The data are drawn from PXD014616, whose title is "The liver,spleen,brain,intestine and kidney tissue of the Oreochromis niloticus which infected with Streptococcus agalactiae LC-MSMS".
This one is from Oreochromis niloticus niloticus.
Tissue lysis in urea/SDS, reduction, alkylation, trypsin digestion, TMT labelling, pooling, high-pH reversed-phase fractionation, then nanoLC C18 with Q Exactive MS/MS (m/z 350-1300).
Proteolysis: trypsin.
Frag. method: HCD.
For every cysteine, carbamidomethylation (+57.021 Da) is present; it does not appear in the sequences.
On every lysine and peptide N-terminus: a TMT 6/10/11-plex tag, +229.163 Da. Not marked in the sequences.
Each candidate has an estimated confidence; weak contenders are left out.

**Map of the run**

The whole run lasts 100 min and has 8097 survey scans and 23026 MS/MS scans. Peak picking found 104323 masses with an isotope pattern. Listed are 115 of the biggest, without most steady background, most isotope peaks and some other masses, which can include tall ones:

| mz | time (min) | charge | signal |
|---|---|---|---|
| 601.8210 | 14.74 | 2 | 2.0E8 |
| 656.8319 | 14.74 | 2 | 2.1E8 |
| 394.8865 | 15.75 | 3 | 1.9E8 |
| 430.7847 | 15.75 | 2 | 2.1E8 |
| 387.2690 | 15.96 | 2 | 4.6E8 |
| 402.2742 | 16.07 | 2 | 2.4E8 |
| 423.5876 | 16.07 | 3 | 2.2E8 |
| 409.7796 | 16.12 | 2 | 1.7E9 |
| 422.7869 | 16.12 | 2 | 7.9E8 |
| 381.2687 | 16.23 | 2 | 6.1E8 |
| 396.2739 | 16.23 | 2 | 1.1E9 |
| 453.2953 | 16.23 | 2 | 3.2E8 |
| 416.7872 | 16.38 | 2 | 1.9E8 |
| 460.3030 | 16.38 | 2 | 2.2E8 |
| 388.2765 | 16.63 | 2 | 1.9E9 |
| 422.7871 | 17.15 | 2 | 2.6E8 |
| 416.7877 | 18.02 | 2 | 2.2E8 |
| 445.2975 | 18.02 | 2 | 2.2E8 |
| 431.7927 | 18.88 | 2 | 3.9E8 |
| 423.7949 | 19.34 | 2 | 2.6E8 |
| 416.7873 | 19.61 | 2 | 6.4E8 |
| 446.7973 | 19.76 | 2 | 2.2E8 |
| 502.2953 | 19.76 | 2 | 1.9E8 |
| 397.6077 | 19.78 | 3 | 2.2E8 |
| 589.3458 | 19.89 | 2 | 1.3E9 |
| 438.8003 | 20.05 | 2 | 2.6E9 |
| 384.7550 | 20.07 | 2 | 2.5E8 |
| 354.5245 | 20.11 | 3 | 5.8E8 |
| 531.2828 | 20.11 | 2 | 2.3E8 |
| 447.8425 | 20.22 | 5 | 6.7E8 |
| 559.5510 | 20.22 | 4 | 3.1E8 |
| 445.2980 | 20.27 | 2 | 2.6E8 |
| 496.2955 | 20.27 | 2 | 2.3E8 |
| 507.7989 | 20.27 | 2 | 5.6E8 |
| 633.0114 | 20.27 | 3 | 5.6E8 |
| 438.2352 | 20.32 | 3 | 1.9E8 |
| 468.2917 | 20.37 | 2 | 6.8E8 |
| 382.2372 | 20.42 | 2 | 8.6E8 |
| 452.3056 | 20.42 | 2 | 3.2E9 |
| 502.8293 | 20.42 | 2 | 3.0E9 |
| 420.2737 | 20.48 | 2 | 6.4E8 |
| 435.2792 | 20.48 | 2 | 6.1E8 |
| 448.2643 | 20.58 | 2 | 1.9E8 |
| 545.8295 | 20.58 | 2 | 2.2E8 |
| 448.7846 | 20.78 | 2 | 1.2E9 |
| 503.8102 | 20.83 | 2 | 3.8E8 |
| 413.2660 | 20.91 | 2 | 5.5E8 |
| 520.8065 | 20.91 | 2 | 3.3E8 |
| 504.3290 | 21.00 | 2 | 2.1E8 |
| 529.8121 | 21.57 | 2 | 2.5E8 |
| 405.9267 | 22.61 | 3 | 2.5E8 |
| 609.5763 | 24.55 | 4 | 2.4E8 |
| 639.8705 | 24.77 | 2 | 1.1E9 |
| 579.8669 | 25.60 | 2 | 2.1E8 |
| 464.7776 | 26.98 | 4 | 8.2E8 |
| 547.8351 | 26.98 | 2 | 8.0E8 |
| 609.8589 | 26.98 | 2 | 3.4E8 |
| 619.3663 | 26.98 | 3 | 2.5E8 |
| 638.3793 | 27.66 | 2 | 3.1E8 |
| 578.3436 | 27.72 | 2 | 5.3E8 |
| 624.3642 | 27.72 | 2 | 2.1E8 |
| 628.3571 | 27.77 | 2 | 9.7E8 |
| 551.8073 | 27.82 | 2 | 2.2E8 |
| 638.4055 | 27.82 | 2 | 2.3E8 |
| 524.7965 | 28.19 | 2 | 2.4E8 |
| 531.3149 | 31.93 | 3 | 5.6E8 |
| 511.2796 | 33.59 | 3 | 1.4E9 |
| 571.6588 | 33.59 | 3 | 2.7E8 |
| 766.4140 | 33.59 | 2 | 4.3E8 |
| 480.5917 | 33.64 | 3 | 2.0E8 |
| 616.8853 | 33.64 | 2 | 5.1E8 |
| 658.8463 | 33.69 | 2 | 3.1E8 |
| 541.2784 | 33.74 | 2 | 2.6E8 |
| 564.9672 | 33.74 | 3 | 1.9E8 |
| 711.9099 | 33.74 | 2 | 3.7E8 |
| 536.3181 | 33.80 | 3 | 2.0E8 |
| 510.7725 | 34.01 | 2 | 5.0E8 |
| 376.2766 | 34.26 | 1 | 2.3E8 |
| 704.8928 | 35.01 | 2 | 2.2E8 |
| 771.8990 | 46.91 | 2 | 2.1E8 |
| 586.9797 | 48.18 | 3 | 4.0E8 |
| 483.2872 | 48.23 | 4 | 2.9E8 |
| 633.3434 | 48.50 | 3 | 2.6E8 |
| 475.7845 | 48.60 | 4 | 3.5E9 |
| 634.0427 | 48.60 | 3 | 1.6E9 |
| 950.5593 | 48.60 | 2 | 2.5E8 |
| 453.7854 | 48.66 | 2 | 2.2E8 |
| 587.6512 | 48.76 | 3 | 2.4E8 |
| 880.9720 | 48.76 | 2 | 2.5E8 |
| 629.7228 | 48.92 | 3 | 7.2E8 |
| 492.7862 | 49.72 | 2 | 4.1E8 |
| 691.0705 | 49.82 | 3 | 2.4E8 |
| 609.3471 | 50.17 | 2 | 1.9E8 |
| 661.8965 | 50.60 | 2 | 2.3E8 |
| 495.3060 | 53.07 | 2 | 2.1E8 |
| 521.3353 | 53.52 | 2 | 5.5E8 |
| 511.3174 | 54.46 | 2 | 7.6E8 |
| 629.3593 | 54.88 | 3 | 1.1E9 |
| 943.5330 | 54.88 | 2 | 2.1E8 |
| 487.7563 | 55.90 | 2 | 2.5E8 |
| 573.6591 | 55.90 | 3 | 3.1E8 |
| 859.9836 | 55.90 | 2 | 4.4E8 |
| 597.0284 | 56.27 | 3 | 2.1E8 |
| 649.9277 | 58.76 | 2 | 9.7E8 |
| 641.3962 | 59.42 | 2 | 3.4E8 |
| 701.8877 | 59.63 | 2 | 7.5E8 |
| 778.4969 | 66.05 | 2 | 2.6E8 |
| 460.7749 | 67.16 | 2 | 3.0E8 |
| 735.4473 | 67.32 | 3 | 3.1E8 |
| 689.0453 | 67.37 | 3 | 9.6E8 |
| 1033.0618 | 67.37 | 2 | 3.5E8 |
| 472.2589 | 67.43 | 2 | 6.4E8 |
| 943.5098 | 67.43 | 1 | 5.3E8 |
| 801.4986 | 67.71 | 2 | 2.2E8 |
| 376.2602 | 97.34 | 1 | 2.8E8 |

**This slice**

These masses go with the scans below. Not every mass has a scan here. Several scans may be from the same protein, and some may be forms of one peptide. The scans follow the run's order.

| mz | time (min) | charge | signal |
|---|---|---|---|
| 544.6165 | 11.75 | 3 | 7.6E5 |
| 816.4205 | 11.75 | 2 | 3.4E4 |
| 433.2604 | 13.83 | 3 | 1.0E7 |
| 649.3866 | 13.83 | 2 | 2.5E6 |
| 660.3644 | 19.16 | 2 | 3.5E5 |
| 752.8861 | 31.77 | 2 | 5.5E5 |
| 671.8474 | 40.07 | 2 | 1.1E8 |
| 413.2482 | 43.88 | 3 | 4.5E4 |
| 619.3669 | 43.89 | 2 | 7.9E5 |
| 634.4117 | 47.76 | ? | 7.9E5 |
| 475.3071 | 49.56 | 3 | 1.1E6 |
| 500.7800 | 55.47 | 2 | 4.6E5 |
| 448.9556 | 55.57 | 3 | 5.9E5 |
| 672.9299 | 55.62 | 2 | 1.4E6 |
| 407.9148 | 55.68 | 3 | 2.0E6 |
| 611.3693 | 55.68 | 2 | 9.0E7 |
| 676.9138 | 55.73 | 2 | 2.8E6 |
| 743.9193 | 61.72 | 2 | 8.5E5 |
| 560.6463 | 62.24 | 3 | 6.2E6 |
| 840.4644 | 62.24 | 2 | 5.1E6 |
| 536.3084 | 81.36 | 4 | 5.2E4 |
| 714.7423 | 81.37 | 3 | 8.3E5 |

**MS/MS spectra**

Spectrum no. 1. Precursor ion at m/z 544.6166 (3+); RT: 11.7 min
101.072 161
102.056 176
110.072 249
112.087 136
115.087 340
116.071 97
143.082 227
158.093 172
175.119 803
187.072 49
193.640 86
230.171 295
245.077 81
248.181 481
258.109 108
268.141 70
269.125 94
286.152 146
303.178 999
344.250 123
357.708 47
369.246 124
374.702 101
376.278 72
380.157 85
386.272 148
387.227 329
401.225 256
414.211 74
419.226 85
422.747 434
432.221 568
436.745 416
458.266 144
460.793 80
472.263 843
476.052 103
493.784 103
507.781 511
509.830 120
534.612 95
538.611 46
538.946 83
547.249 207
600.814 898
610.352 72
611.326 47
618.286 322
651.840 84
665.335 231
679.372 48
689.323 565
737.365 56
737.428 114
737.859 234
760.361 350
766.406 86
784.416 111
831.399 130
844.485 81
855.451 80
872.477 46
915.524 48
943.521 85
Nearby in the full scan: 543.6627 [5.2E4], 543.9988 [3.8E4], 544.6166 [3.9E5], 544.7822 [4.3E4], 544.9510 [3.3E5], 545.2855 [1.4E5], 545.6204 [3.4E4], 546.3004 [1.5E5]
Matched peaks: 175.119 (y1) | 303.178 (y2) | 432.221 (y3) | 547.249 (y4) | 618.286 (y5) | 689.323 (y6) | 760.361 (y7) | 831.399 (y8) | 386.272 (b1) | 193.640 (b1++) | 357.708 (b5++) | 401.225 (b6++) | 872.477 (b7) | 436.745 (b7++) | 943.521 (b8) | 472.263 (b8++) | 507.781 (b9++) | 600.814 (b11++) | 665.335 (b12++) | 158.093 (y1-NH3) | 286.152 (y2-NH3) | 414.211 (y3-H2O) | 610.352 (b4-NH3) | 784.416 (b6-NH3) | 855.451 (b7-NH3) | 844.485 (a7) | 915.524 (a8) | 538.611 (precursor-H2O+++) | 538.946 (precursor-NH3+++) | 115.087 (internal AA-CO) | 143.082 (internal AA) | 187.072 (internal AD) | 245.077 (internal DE) | 258.109 (internal EQ) | 101.072 (immonium Q) | 102.056 (immonium E) | 112.087 (immonium R-NH3) | 230.171 (intact tag)
Peptide: RPSGSSAAAADEQR
Assignment confidence: firm

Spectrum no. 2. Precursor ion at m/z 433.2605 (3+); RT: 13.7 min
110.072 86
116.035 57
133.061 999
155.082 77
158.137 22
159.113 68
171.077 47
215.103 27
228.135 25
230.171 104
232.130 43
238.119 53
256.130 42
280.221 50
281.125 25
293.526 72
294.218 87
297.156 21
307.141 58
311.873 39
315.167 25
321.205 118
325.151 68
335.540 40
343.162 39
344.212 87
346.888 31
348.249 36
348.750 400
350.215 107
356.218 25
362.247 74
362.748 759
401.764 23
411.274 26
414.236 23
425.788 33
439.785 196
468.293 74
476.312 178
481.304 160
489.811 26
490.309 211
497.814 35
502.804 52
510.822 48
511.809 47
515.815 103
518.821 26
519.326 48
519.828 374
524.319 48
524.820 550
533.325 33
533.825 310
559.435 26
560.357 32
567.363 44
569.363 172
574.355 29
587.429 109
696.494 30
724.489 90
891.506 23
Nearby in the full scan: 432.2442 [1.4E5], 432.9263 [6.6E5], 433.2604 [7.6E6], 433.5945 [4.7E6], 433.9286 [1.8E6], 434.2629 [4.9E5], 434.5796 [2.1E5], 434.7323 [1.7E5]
Matched peaks: 133.061 (y1) | 232.130 (y2) | 587.429 (b1) | 294.218 (b1++) | 724.489 (b2) | 362.748 (b2++) | 411.274 (b3++) | 439.785 (b4++) | 490.309 (b5++) | 533.825 (b6++) | 116.035 (y1-NH3) | 215.103 (y2-NH3) | 481.304 (b5-H2O++) | 524.820 (b6-H2O++) | 574.355 (b7-H2O++) | 559.435 (a1) | 696.494 (a2) | 155.082 (internal PG) | 238.119 (internal PGT-H2O) | 256.130 (internal PGT) | 343.162 (internal PGTS) | 110.072 (immonium H) | 230.171 (intact tag)
Peptide: KHPGTSVN
Assignment confidence: firm

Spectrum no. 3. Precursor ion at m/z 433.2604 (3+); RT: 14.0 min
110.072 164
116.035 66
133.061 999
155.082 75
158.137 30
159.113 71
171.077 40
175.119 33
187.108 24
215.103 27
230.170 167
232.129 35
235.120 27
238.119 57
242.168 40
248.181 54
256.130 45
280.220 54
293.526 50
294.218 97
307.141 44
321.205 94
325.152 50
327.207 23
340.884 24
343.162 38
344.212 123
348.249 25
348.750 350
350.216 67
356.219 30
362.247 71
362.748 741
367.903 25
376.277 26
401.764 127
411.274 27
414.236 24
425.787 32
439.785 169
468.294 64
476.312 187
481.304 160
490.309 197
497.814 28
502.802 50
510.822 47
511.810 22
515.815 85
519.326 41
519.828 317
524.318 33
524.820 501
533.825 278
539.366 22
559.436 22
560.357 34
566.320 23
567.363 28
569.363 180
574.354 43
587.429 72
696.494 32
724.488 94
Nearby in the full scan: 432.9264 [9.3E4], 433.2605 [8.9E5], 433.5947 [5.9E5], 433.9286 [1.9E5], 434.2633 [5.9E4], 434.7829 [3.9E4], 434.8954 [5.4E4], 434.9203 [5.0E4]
Same precursor as scan 2 and at about the same time. The peaks in common include that scan's b2, b2++, b3++, b4++, b5++, b6++, y1 and y2.
Matched peaks: 133.061 (y1) | 232.129 (y2) | 587.429 (b1) | 294.218 (b1++) | 724.488 (b2) | 362.748 (b2++) | 411.274 (b3++) | 439.785 (b4++) | 490.309 (b5++) | 533.825 (b6++) | 116.035 (y1-NH3) | 215.103 (y2-NH3) | 481.304 (b5-H2O++) | 524.820 (b6-H2O++) | 574.354 (b7-H2O++) | 559.436 (a1) | 696.494 (a2) | 155.082 (internal PG) | 159.113 (internal SV-CO) | 187.108 (internal SV) | 235.120 (internal HP) | 238.119 (internal PGT-H2O) | 256.130 (internal PGT) | 343.162 (internal PGTS) | 110.072 (immonium H) | 230.170 (intact tag)
Peptide: KHPGTSVN
Assignment confidence: firm

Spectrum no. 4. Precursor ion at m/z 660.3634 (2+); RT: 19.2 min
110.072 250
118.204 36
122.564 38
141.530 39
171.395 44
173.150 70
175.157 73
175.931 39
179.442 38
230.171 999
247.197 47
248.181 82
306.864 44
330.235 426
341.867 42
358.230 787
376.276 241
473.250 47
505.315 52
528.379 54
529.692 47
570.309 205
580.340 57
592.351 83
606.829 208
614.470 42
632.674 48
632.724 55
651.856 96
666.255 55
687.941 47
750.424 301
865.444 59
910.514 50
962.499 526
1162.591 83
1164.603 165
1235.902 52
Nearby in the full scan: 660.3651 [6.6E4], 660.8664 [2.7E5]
Matched peaks: 376.276 (y1) | 505.315 (y2) | 592.351 (y3) | 750.424 (y5) | 865.444 (y6) | 962.499 (y7) | 358.230 (b1) | 570.309 (b3) | 330.235 (a1) | 651.856 (precursor-NH3++) | 230.171 (intact tag)
Peptide: QPDGTSEK
Assignment confidence: good

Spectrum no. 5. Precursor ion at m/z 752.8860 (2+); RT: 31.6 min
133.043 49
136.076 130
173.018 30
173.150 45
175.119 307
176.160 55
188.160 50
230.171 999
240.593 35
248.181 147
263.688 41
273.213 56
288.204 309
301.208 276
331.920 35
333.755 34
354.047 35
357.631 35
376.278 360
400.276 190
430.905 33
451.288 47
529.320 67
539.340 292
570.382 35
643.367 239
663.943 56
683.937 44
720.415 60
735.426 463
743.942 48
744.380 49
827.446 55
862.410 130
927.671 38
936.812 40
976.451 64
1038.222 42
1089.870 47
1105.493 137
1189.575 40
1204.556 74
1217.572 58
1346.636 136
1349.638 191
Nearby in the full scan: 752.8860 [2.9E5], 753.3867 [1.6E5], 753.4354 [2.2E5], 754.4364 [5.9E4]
Matched peaks: 175.119 (y1) | 288.204 (y2) | 862.410 (y7) | 976.451 (y8) | 1105.493 (y9) | 1204.556 (y10) | 301.208 (b1) | 400.276 (b2) | 529.320 (b3) | 643.367 (b4) | 827.446 (b6) | 1217.572 (b9) | 273.213 (a1) | 1189.575 (a9) | 744.380 (precursor-NH3++) | 133.043 (immonium C(cam)) | 230.171 (intact tag)
Peptide: AVENPSCTEIR
Assignment confidence: firm

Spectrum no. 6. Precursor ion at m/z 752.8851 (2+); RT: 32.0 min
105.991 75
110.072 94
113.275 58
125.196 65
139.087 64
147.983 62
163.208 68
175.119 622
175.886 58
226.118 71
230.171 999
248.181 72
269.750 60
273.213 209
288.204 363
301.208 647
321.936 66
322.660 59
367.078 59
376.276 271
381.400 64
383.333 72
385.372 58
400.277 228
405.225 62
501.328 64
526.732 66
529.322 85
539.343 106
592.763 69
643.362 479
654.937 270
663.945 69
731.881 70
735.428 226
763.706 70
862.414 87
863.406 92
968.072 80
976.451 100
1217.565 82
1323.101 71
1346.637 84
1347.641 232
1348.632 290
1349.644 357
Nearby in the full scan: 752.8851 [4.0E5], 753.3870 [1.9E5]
The same precursor as scan 5 and at about the same time. The peaks in common include that scan's b2, b3, b4, b9, y1, y2, y7 and y8.
Matched peaks: 175.119 (y1) | 288.204 (y2) | 862.414 (y7) | 976.451 (y8) | 301.208 (b1) | 400.277 (b2) | 529.322 (b3) | 643.362 (b4) | 1217.565 (b9) | 273.213 (a1) | 501.328 (a3) | 230.171 (intact tag)
Peptide: AVENPSCTEIR
Assignment confidence: firm

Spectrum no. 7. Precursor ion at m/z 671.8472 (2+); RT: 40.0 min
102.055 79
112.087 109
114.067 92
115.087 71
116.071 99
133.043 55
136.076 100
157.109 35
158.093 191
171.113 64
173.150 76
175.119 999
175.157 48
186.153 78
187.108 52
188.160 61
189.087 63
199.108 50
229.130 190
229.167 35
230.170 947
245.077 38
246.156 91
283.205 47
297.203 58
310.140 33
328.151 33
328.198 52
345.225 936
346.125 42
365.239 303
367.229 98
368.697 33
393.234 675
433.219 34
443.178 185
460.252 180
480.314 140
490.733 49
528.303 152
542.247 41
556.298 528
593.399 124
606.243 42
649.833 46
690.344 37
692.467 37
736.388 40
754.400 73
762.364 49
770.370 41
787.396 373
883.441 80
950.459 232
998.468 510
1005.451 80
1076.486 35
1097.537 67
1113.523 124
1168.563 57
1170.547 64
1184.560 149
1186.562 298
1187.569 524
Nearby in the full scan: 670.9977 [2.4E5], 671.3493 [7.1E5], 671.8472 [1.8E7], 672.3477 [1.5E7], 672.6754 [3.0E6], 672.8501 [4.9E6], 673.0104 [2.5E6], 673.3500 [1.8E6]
Matched peaks: 175.119 (y1) | 246.156 (y2) | 345.225 (y3) | 460.252 (y4) | 690.344 (y6) | 787.396 (y7) | 950.459 (y8) | 393.234 (b1) | 556.298 (b2) | 754.400 (b4) | 883.441 (b5) | 998.468 (b6) | 1097.537 (b7) | 157.109 (y1-H2O) | 158.093 (y1-NH3) | 229.130 (y2-NH3) | 328.198 (y3-NH3) | 770.370 (y7-NH3) | 736.388 (b4-H2O) | 365.239 (a1) | 528.303 (a2) | 171.113 (internal VA) | 199.108 (internal PT) | 245.077 (internal ED) | 310.140 (internal PTE-H2O) | 328.151 (internal PTE) | 346.125 (internal TED) | 443.178 (internal PTED) | 542.247 (internal PTEDV) | 102.055 (immonium E) | 112.087 (immonium R-NH3) | 136.076 (immonium Y) | 230.170 (intact tag)
Peptide: YYPTEDVAR
Assignment confidence: firm

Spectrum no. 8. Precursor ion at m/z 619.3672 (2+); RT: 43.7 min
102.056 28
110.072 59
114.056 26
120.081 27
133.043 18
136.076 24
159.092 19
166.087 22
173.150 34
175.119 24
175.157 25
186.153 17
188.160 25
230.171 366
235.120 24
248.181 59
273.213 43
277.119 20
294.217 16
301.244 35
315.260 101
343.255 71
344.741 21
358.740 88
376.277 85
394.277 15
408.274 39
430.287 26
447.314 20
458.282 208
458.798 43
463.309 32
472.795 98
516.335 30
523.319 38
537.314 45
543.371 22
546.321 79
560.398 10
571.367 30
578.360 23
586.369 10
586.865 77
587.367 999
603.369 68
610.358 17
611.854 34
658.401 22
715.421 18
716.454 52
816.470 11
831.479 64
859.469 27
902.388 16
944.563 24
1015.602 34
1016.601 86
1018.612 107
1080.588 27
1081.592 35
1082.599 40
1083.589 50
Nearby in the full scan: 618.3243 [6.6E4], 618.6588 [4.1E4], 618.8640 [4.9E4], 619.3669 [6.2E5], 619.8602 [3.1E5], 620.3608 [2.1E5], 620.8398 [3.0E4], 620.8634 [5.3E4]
Matched peaks: 376.277 (y1) | 343.255 (b1) | 458.282 (b2) | 571.367 (b3) | 658.401 (b4) | 715.421 (b5) | 516.335 (y3-CH4SO) | 603.369 (y4-CH4SO) | 716.454 (y5-CH4SO) | 831.479 (y6-CH4SO) | 315.260 (a1) | 430.287 (a2) | 543.371 (a3) | 587.367 (precursor-CH4SO++) | 610.358 (precursor-H2O++) | 230.171 (intact tag)
Peptide: IDISGM[Oxidation]K
Assignment confidence: firm

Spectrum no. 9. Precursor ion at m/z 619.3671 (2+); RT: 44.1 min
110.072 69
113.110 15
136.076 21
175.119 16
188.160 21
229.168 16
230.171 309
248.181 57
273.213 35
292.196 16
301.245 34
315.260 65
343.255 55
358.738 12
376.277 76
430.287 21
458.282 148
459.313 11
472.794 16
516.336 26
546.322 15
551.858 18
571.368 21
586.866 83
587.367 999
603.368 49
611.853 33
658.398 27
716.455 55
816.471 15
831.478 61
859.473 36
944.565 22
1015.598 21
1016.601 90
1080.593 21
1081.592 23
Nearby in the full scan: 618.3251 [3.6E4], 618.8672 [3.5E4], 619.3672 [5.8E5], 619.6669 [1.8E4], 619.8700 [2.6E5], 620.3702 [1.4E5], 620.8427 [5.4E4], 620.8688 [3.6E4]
Same precursor as scan 8 and at about the same time. Recurring here: scan 8's b1, b2, b3, b4 and y1.
Matched peaks: 376.277 (y1) | 343.255 (b1) | 458.282 (b2) | 571.368 (b3) | 658.398 (b4) | 459.313 (y2-CH4SO) | 516.336 (y3-CH4SO) | 603.368 (y4-CH4SO) | 716.455 (y5-CH4SO) | 831.478 (y6-CH4SO) | 315.260 (a1) | 430.287 (a2) | 587.367 (precursor-CH4SO++) | 230.171 (intact tag)
Peptide: IDISGM[Oxidation]K
Assignment confidence: firm

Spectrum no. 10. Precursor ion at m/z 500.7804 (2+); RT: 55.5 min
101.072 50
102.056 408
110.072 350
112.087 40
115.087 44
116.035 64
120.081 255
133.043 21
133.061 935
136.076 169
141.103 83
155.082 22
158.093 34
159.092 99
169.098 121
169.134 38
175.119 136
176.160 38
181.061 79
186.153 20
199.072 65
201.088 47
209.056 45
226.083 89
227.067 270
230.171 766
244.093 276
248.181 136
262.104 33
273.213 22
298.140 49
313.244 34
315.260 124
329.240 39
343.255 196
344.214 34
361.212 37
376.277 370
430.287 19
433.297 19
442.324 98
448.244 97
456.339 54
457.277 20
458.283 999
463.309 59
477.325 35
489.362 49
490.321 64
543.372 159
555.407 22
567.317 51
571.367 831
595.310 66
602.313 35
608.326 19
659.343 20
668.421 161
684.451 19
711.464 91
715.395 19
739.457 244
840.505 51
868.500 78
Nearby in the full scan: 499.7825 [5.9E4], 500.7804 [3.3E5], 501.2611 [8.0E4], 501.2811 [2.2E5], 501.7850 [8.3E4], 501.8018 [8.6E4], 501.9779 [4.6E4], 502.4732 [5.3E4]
Matched peaks: 133.061 (y1) | 262.104 (y2) | 343.255 (b1) | 458.283 (b2) | 571.367 (b3) | 668.421 (b4) | 739.457 (b5) | 868.500 (b6) | 116.035 (y1-NH3) | 244.093 (y2-H2O) | 315.260 (a1) | 430.287 (a2) | 543.372 (a3) | 711.464 (a5) | 840.505 (a6) | 141.103 (internal PA-CO) | 169.098 (internal PA) | 201.088 (internal AE) | 298.140 (internal PAE) | 102.056 (immonium E) | 230.171 (intact tag)
Peptide: IDLPAEN
Assignment confidence: firm

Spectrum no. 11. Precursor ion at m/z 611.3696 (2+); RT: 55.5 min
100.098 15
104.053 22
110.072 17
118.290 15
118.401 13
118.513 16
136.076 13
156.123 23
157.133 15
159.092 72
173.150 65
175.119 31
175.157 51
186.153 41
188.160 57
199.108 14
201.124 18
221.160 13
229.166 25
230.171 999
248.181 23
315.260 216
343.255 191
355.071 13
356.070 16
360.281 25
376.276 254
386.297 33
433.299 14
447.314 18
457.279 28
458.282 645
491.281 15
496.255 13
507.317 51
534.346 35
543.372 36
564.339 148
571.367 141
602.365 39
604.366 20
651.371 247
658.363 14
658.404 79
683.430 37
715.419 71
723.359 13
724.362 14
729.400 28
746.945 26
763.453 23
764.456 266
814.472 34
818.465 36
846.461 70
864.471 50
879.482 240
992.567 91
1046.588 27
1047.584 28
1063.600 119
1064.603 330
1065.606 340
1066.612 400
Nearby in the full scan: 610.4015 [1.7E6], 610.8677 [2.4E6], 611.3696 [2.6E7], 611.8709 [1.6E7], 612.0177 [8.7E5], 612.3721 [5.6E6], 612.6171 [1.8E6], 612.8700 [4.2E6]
Relative to scan 9, the neutral mass is about 16.00 Da lighter. The peaks in common include scan 9's b1, b2, b3, b4 and y1.
Matched peaks: 376.276 (y1) | 507.317 (y2) | 564.339 (y3) | 651.371 (y4) | 764.456 (y5) | 879.482 (y6) | 343.255 (b1) | 458.282 (b2) | 571.367 (b3) | 658.404 (b4) | 715.419 (b5) | 846.461 (b6) | 315.260 (a1) | 543.372 (a3) | 818.465 (a6) | 602.365 (precursor-H2O++) | 201.124 (internal IS) | 104.053 (immonium M) | 230.171 (intact tag)
Peptide: IDISGMK
Assignment confidence: firm

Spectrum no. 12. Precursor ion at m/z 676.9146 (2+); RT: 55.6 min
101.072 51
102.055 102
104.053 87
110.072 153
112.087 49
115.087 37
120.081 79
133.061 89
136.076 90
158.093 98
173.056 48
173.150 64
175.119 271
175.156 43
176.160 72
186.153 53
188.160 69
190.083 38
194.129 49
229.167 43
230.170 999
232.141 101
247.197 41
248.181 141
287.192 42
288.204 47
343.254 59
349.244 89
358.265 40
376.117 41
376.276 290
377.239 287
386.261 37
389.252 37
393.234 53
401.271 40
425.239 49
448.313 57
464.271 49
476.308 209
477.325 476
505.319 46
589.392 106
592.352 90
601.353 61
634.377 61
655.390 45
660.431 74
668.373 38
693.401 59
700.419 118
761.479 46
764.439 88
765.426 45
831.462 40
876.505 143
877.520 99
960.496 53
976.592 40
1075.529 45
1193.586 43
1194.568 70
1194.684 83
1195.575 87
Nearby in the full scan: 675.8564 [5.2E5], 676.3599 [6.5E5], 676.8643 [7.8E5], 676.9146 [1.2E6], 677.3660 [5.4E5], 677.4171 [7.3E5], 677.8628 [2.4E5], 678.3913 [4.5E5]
Matched peaks: 376.276 (y1) | 477.325 (y2) | 592.352 (y3) | 693.401 (y4) | 764.439 (y5) | 877.520 (y6) | 976.592 (y7) | 377.239 (b1) | 476.308 (b2) | 589.392 (b3) | 660.431 (b4) | 761.479 (b5) | 876.505 (b6) | 358.265 (y1-H2O) | 349.244 (a1) | 448.313 (a2) | 120.081 (immonium F) | 230.170 (intact tag)
Peptide: FVIATN[Deamidated]TK
Assignment confidence: firm

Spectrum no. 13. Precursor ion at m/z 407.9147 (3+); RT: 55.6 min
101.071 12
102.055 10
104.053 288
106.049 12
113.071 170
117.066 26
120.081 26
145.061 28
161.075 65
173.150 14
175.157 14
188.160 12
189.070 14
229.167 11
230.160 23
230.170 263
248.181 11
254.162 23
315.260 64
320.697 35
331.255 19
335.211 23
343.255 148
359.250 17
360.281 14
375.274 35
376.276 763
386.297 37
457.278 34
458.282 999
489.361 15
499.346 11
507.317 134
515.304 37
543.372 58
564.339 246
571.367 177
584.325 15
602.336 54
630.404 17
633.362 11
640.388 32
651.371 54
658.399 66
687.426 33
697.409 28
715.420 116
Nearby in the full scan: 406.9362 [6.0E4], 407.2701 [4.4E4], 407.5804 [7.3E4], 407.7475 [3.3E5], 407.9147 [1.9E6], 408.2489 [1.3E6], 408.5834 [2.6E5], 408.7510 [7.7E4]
The same neutral mass as scan 11, at another charge and at about the same time. Recurring here: scan 11's b2, b3, b4, b5, y1, y2, y3 and y4.
Matched peaks: 376.276 (y1) | 507.317 (y2) | 254.162 (y2++) | 564.339 (y3) | 651.371 (y4) | 343.255 (b1) | 458.282 (b2) | 571.367 (b3) | 658.399 (b4) | 715.420 (b5) | 359.250 (y1-NH3) | 633.362 (y4-H2O) | 640.388 (b4-H2O) | 697.409 (b5-H2O) | 315.260 (a1) | 543.372 (a3) | 630.404 (a4) | 687.426 (a5) | 117.066 (internal SG-CO) | 145.061 (internal SG) | 161.075 (internal GM-CO) | 189.070 (internal GM) | 104.053 (immonium M) | 230.170 (intact tag)
Peptide: IDISGMK
Assignment confidence: firm

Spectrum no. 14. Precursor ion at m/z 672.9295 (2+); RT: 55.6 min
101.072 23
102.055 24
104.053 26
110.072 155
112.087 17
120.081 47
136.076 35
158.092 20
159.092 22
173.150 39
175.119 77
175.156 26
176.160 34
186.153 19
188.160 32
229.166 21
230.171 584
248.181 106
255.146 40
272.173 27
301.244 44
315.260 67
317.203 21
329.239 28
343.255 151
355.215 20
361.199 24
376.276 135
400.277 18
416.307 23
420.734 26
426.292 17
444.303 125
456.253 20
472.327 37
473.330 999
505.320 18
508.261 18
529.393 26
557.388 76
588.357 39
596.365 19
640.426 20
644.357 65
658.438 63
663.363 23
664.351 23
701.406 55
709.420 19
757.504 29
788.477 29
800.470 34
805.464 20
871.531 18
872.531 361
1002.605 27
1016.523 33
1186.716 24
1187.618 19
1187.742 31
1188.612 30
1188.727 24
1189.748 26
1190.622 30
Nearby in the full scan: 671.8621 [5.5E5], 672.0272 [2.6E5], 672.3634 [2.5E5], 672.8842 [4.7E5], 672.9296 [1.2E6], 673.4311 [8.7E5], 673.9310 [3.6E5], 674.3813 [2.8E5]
Matched peaks: 376.276 (y1) | 473.330 (y2) | 588.357 (y3) | 788.477 (y5) | 1002.605 (y7) | 343.255 (b1) | 444.303 (b2) | 557.388 (b3) | 658.438 (b4) | 757.504 (b5) | 872.531 (b6) | 426.292 (b2-H2O) | 640.426 (b4-H2O) | 315.260 (a1) | 416.307 (a2) | 529.393 (a3) | 230.171 (intact tag)
Peptide: LTITVDPK
Assignment confidence: firm

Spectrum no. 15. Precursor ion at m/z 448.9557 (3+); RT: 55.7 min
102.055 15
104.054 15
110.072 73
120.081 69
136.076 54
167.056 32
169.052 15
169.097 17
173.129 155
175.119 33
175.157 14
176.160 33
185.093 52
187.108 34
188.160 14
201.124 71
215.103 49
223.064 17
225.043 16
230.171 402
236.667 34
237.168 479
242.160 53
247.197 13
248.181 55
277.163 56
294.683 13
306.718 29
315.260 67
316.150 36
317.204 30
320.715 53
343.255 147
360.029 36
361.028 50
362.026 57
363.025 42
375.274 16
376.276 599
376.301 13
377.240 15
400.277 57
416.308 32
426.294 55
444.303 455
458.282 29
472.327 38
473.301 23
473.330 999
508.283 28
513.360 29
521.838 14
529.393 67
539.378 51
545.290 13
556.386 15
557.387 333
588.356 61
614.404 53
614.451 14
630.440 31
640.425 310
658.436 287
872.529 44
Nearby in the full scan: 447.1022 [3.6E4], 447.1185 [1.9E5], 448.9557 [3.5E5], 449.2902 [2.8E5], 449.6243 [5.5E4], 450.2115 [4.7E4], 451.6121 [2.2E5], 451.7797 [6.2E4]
Same neutral mass as scan 14, in a different charge state and at about the same time. Recurring here: that scan's b1, b2, b3, b4, b6, y1, y2 and y3.
Matched peaks: 376.276 (y1) | 473.330 (y2) | 237.168 (y2++) | 588.356 (y3) | 294.683 (y3++) | 343.255 (b1) | 444.303 (b2) | 557.387 (b3) | 658.436 (b4) | 872.529 (b6) | 426.294 (b2-H2O) | 539.378 (b3-H2O) | 640.425 (b4-H2O) | 315.260 (a1) | 416.308 (a2) | 529.393 (a3) | 630.440 (a4) | 173.129 (internal TV-CO) | 187.108 (internal VD-CO) | 201.124 (internal TV) | 215.103 (internal VD) | 316.150 (internal TVD) | 230.171 (intact tag)
Peptide: LTITVDPK
Assignment confidence: firm

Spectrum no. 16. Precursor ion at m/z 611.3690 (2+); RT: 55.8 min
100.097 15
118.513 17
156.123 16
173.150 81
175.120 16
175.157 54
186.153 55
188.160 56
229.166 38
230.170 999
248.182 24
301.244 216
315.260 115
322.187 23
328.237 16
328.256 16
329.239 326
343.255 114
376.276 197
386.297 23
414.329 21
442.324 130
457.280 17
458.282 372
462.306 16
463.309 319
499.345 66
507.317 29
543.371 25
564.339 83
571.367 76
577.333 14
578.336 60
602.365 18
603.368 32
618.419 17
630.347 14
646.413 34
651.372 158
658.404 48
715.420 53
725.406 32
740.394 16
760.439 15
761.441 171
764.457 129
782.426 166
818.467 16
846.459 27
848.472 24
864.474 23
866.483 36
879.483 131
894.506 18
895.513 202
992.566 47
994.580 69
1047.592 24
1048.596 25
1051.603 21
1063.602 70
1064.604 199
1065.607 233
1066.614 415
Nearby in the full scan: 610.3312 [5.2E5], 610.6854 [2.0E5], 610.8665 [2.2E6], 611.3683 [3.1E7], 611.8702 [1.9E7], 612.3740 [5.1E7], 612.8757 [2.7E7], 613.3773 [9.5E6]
Same neutral mass as scan 13, at another charge and at about the same time. Shared peaks include that scan's b2, b3, b4, b5, y1, y2, y3 and y4.
Matched peaks: 376.276 (y1) | 507.317 (y2) | 564.339 (y3) | 651.372 (y4) | 764.457 (y5) | 879.483 (y6) | 343.255 (b1) | 458.282 (b2) | 571.367 (b3) | 658.404 (b4) | 715.420 (b5) | 846.459 (b6) | 315.260 (a1) | 543.371 (a3) | 818.467 (a6) | 602.365 (precursor-H2O++) | 230.170 (intact tag)
Peptide: IDISGMK
Assignment confidence: firm

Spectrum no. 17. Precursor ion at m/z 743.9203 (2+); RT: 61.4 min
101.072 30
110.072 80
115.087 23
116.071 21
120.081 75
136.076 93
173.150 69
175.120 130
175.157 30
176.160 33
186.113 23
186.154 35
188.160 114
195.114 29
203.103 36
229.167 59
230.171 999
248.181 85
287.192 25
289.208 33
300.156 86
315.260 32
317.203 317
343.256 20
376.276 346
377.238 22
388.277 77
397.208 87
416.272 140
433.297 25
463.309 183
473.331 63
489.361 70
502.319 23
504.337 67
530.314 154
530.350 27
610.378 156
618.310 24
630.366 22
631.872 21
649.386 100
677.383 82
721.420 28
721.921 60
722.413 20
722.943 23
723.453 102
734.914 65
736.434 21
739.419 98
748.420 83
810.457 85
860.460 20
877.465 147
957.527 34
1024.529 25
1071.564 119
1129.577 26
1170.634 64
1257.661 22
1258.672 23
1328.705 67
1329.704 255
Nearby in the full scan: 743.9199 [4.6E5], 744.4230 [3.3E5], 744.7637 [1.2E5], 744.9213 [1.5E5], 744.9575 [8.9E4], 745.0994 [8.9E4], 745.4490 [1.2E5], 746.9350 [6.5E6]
Matched peaks: 376.276 (y1) | 463.309 (y2) | 610.378 (y3) | 739.419 (y4) | 810.457 (y5) | 957.527 (y6) | 1071.564 (y7) | 1170.634 (y8) | 317.203 (b1) | 416.272 (b2) | 530.314 (b3) | 677.383 (b4) | 748.420 (b5) | 877.465 (b6) | 1024.529 (b7) | 289.208 (a1) | 388.277 (a2) | 502.319 (a3) | 649.386 (a4) | 734.914 (precursor-H2O++) | 120.081 (immonium F) | 230.171 (intact tag)
Peptide: SVNFAEFSK
Assignment confidence: firm

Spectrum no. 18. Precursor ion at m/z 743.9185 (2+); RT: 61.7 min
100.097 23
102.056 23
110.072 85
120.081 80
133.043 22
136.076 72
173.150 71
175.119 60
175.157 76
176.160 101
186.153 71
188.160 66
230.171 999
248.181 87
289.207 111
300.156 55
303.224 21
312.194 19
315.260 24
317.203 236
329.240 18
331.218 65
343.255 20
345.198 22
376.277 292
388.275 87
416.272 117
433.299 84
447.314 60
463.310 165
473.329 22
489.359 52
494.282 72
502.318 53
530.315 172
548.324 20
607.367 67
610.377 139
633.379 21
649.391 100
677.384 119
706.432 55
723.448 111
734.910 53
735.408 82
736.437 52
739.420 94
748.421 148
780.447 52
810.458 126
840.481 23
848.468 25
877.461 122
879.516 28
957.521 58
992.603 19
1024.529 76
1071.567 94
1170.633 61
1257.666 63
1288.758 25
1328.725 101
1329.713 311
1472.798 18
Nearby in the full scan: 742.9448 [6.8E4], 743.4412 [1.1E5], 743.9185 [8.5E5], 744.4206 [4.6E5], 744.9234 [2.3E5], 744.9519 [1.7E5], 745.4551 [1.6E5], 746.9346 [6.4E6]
Same precursor as scan 17 and at about the same time. Shared peaks include that scan's y1, y2, y3, y4, y5, y6, y7 and y8.
Matched peaks: 376.277 (y1) | 463.310 (y2) | 610.377 (y3) | 739.420 (y4) | 810.458 (y5) | 957.521 (y6) | 1071.567 (y7) | 1170.633 (y8) | 317.203 (b1) | 416.272 (b2) | 530.315 (b3) | 677.384 (b4) | 748.421 (b5) | 877.461 (b6) | 1024.529 (b7) | 289.207 (a1) | 388.275 (a2) | 502.318 (a3) | 649.391 (a4) | 734.910 (precursor-H2O++) | 735.408 (precursor-NH3++) | 102.056 (immonium E) | 120.081 (immonium F) | 230.171 (intact tag)
Peptide: SVNFAEFSK
Assignment confidence: firm

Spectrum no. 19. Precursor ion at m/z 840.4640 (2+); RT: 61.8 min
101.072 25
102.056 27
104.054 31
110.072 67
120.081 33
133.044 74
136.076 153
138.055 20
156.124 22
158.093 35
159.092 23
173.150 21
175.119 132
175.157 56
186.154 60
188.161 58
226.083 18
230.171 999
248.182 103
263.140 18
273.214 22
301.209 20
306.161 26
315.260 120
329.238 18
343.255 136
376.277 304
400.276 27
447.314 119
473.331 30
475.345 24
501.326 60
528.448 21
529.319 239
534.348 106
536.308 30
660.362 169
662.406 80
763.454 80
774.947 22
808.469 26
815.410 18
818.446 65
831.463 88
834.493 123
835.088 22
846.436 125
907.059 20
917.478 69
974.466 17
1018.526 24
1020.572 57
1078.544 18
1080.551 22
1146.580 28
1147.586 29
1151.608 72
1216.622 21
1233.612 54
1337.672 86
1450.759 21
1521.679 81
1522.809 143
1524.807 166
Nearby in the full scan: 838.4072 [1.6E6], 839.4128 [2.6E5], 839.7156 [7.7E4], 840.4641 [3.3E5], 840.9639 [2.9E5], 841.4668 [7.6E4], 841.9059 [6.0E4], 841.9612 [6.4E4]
Matched peaks: 376.277 (y1) | 447.314 (y2) | 534.348 (y3) | 662.406 (y4) | 763.454 (y5) | 834.493 (y6) | 1020.572 (y7) | 1151.608 (y8) | 1337.672 (y10) | 343.255 (b1) | 400.276 (b2) | 529.319 (b3) | 660.362 (b4) | 846.436 (b5) | 917.478 (b6) | 1018.526 (b7) | 1146.580 (b8) | 1233.612 (b9) | 315.260 (a1) | 501.326 (a3) | 818.446 (a5) | 831.463 (precursor-H2O++) | 101.072 (immonium Q) | 102.056 (immonium E) | 104.054 (immonium M) | 159.092 (immonium W) | 230.171 (intact tag) | 1147.586 (b8 13C)
Peptide: LGEMWATQSAK
Assignment confidence: firm

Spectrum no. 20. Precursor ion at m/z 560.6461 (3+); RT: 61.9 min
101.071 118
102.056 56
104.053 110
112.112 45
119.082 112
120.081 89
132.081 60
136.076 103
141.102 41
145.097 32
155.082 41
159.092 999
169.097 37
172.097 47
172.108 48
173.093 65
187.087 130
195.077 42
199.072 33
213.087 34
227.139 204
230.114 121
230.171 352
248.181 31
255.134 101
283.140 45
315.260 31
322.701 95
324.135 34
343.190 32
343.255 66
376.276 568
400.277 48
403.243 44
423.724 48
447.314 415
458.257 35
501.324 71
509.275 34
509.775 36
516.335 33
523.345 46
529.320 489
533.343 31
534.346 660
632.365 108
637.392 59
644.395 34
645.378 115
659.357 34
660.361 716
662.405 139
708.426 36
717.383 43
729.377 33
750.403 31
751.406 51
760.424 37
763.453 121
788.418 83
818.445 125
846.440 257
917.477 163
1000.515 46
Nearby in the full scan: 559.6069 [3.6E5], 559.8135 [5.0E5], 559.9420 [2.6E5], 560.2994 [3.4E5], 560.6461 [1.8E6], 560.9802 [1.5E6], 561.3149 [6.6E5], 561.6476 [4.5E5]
The same neutral mass as scan 19, at another charge and at about the same time. Shared peaks include scan 19's b4, b5, b6, y1, y2, y3, y4 and y5.
Matched peaks: 376.276 (y1) | 447.314 (y2) | 534.346 (y3) | 662.405 (y4) | 763.453 (y5) | 343.255 (b1) | 400.277 (b2) | 529.320 (b3) | 660.361 (b4) | 846.440 (b5) | 917.477 (b6) | 516.335 (y3-H2O) | 644.395 (y4-H2O) | 645.378 (y4-NH3) | 322.701 (y4-H2O++) | 1000.515 (b7-H2O) | 315.260 (a1) | 501.324 (a3) | 632.365 (a4) | 818.445 (a5) | 145.097 (internal AT-CO) | 155.082 (internal AT-H2O) | 173.093 (internal AT) | 230.114 (internal TQ) | 101.071 (immonium Q) | 102.056 (immonium E) | 104.053 (immonium M) | 159.092 (immonium W) | 230.171 (intact tag)
Peptide: LGEMWATQSAK
Assignment confidence: firm

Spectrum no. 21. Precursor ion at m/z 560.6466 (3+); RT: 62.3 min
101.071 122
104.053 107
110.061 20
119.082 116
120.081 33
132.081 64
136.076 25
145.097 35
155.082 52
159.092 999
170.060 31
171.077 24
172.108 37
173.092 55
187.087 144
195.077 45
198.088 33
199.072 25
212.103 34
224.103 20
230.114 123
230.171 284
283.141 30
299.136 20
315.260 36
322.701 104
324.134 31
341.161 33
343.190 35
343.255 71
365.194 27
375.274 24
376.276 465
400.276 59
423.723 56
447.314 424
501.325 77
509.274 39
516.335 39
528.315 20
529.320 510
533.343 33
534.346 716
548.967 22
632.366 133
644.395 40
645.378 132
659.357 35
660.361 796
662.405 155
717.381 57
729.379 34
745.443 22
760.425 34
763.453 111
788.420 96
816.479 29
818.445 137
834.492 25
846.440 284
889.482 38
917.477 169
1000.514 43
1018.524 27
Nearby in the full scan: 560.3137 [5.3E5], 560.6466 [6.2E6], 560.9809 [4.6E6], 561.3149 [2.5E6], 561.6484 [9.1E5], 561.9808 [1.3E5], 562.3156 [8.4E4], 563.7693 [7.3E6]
The same precursor as scan 20 and at about the same time. Shared peaks include scan 20's b4, b5, b6, y1, y2, y3, y4 and y5.
Matched peaks: 376.276 (y1) | 447.314 (y2) | 534.346 (y3) | 662.405 (y4) | 763.453 (y5) | 834.492 (y6) | 343.255 (b1) | 400.276 (b2) | 529.320 (b3) | 660.361 (b4) | 846.440 (b5) | 917.477 (b6) | 1018.524 (b7) | 516.335 (y3-H2O) | 644.395 (y4-H2O) | 645.378 (y4-NH3) | 322.701 (y4-H2O++) | 745.443 (y5-H2O) | 816.479 (y6-H2O) | 1000.514 (b7-H2O) | 315.260 (a1) | 501.325 (a3) | 632.366 (a4) | 818.445 (a5) | 889.482 (a6) | 145.097 (internal AT-CO) | 155.082 (internal AT-H2O) | 173.092 (internal AT) | 212.103 (internal TQ-H2O) | 230.114 (internal TQ) | 101.071 (immonium Q) | 104.053 (immonium M) | 159.092 (immonium W) | 230.171 (intact tag)
Peptide: LGEMWATQSAK
Assignment confidence: firm

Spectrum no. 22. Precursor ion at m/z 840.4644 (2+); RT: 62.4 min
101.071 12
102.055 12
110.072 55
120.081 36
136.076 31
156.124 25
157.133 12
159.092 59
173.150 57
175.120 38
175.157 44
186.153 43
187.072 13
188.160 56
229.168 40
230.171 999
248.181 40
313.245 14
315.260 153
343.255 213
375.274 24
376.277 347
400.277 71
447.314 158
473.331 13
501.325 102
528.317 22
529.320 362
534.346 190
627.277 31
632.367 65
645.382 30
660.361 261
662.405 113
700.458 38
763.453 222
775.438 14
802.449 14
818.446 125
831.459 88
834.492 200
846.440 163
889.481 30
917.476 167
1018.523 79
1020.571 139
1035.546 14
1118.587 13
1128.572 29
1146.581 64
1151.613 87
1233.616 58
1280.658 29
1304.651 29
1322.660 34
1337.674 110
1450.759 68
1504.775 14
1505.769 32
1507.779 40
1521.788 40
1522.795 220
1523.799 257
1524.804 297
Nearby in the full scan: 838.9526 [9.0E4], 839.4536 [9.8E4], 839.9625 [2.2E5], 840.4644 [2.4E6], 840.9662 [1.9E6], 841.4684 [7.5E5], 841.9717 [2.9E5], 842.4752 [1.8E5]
The same precursor as scan 19. Shared peaks include scan 19's y2, y3, y4, y5, y6, y7, y8 and y10.
Matched peaks: 376.277 (y1) | 447.314 (y2) | 534.346 (y3) | 662.405 (y4) | 763.453 (y5) | 834.492 (y6) | 1020.571 (y7) | 1151.613 (y8) | 1280.658 (y9) | 1337.674 (y10) | 343.255 (b1) | 400.277 (b2) | 529.320 (b3) | 660.361 (b4) | 846.440 (b5) | 917.476 (b6) | 1018.523 (b7) | 1146.581 (b8) | 1233.616 (b9) | 1304.651 (b10) | 645.382 (y4-NH3) | 1128.572 (b8-H2O) | 315.260 (a1) | 501.325 (a3) | 632.367 (a4) | 818.446 (a5) | 889.481 (a6) | 1118.587 (a8) | 831.459 (precursor-H2O++) | 187.072 (internal GE) | 101.071 (immonium Q) | 102.055 (immonium E) | 159.092 (immonium W) | 230.171 (intact tag)
Peptide: LGEMWATQSAK
Assignment confidence: firm

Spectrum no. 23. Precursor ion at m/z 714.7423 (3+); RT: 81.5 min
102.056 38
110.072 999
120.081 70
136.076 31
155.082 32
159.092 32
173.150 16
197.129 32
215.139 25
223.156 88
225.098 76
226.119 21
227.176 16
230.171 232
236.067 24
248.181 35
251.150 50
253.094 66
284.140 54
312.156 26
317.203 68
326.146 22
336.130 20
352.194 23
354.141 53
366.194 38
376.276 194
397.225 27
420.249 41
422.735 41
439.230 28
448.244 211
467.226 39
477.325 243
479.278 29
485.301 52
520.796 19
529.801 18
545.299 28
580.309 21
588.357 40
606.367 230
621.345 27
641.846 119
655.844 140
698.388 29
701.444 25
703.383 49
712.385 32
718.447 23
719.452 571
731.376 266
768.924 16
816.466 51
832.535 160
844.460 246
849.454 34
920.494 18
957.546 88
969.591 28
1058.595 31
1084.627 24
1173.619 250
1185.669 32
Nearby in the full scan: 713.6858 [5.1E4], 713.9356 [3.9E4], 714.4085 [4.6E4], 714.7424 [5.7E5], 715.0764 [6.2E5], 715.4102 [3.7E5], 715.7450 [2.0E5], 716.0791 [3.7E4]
Matched peaks: 376.276 (y1) | 477.325 (y2) | 606.367 (y3) | 719.452 (y4) | 832.535 (y5) | 969.591 (y6) | 485.301 (y6++) | 1084.627 (y7) | 1185.669 (y8) | 317.203 (b1) | 448.244 (b2) | 545.299 (b3) | 731.376 (b4) | 844.460 (b5) | 957.546 (b6) | 1058.595 (b7) | 1173.619 (b8) | 655.844 (b9++) | 712.385 (b10++) | 768.924 (b11++) | 588.357 (y3-H2O) | 701.444 (y4-H2O) | 703.383 (b10-H2O++) | 420.249 (a2) | 816.466 (a5) | 197.129 (internal LT-H2O) | 215.139 (internal LT) | 223.156 (internal HI-CO) | 225.098 (internal DH-CO) | 227.176 (internal IL) | 251.150 (internal HI) | 253.094 (internal DH) | 284.140 (internal PW) | 336.130 (internal TDH-H2O) | 354.141 (internal TDH) | 397.225 (internal PWI) | 467.226 (internal LTDH) | 102.056 (immonium E) | 110.072 (immonium H) | 159.092 (immonium W) | 230.171 (intact tag)
Peptide: SMPWILTDHILETK
Assignment confidence: firm

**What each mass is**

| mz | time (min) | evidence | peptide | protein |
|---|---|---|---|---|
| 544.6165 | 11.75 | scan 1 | RPSGSSAAAADEQR | HDLBP |
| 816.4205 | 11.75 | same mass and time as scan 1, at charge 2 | RPSGSSAAAADEQR | HDLBP |
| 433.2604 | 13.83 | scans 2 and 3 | KHPGTSVN | HMGB2 |
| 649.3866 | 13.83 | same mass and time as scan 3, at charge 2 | KHPGTSVN | HMGB2 |
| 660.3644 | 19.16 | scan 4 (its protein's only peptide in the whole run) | QPDGTSEK | mertka (rests on one peptide) |
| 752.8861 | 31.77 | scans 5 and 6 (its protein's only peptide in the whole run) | AVENPSCTEIR | srp19 (rests on one peptide) |
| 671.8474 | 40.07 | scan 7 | YYPTEDVAR | RPL6 |
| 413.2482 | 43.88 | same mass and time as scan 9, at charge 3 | IDISGM[Oxidation]K | RPL6 |
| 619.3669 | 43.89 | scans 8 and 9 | IDISGM[Oxidation]K | RPL6 |
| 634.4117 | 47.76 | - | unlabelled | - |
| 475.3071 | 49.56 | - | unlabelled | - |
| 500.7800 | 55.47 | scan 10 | IDLPAEN | HDLBP |
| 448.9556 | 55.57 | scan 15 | LTITVDPK | HDLBP |
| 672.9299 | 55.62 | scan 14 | LTITVDPK | HDLBP |
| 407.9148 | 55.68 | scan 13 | IDISGMK | RPL6 |
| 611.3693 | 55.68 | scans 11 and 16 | IDISGMK | RPL6 |
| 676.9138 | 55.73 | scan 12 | FVIATN[Deamidated]TK | RPL6 |
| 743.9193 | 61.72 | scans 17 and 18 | SVNFAEFSK | HMGB2 |
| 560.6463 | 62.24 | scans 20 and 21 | LGEMWATQSAK | HMGB2 |
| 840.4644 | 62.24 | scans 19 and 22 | LGEMWATQSAK | HMGB2 |
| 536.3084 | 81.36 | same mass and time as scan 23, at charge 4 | SMPWILTDHILETK | CYFIP1 |
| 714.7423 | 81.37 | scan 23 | SMPWILTDHILETK | CYFIP1 |

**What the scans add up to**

- Scans 1, 10, 14 and 15: 3 peptides of Vigilin (HDLBP, A0A669EMQ2). These scans cover residues 618-624, 1057-1064 and 1212-1225 of its 1303 residues.
- Scans 2, 3, 17, 18, 19, 20, 21 and 22: 3 peptides of High mobility group protein B2 (HMGB2, I3JI16). These scans cover residues 30-43 and 130-140 of its 214 residues.
- Scans 7, 8, 9, 11, 12, 13 and 16: 3 peptides of Large ribosomal subunit protein eL6 (RPL6, I3KAE2). These scans cover residues 152-160 and 230-244 of its 325 residues.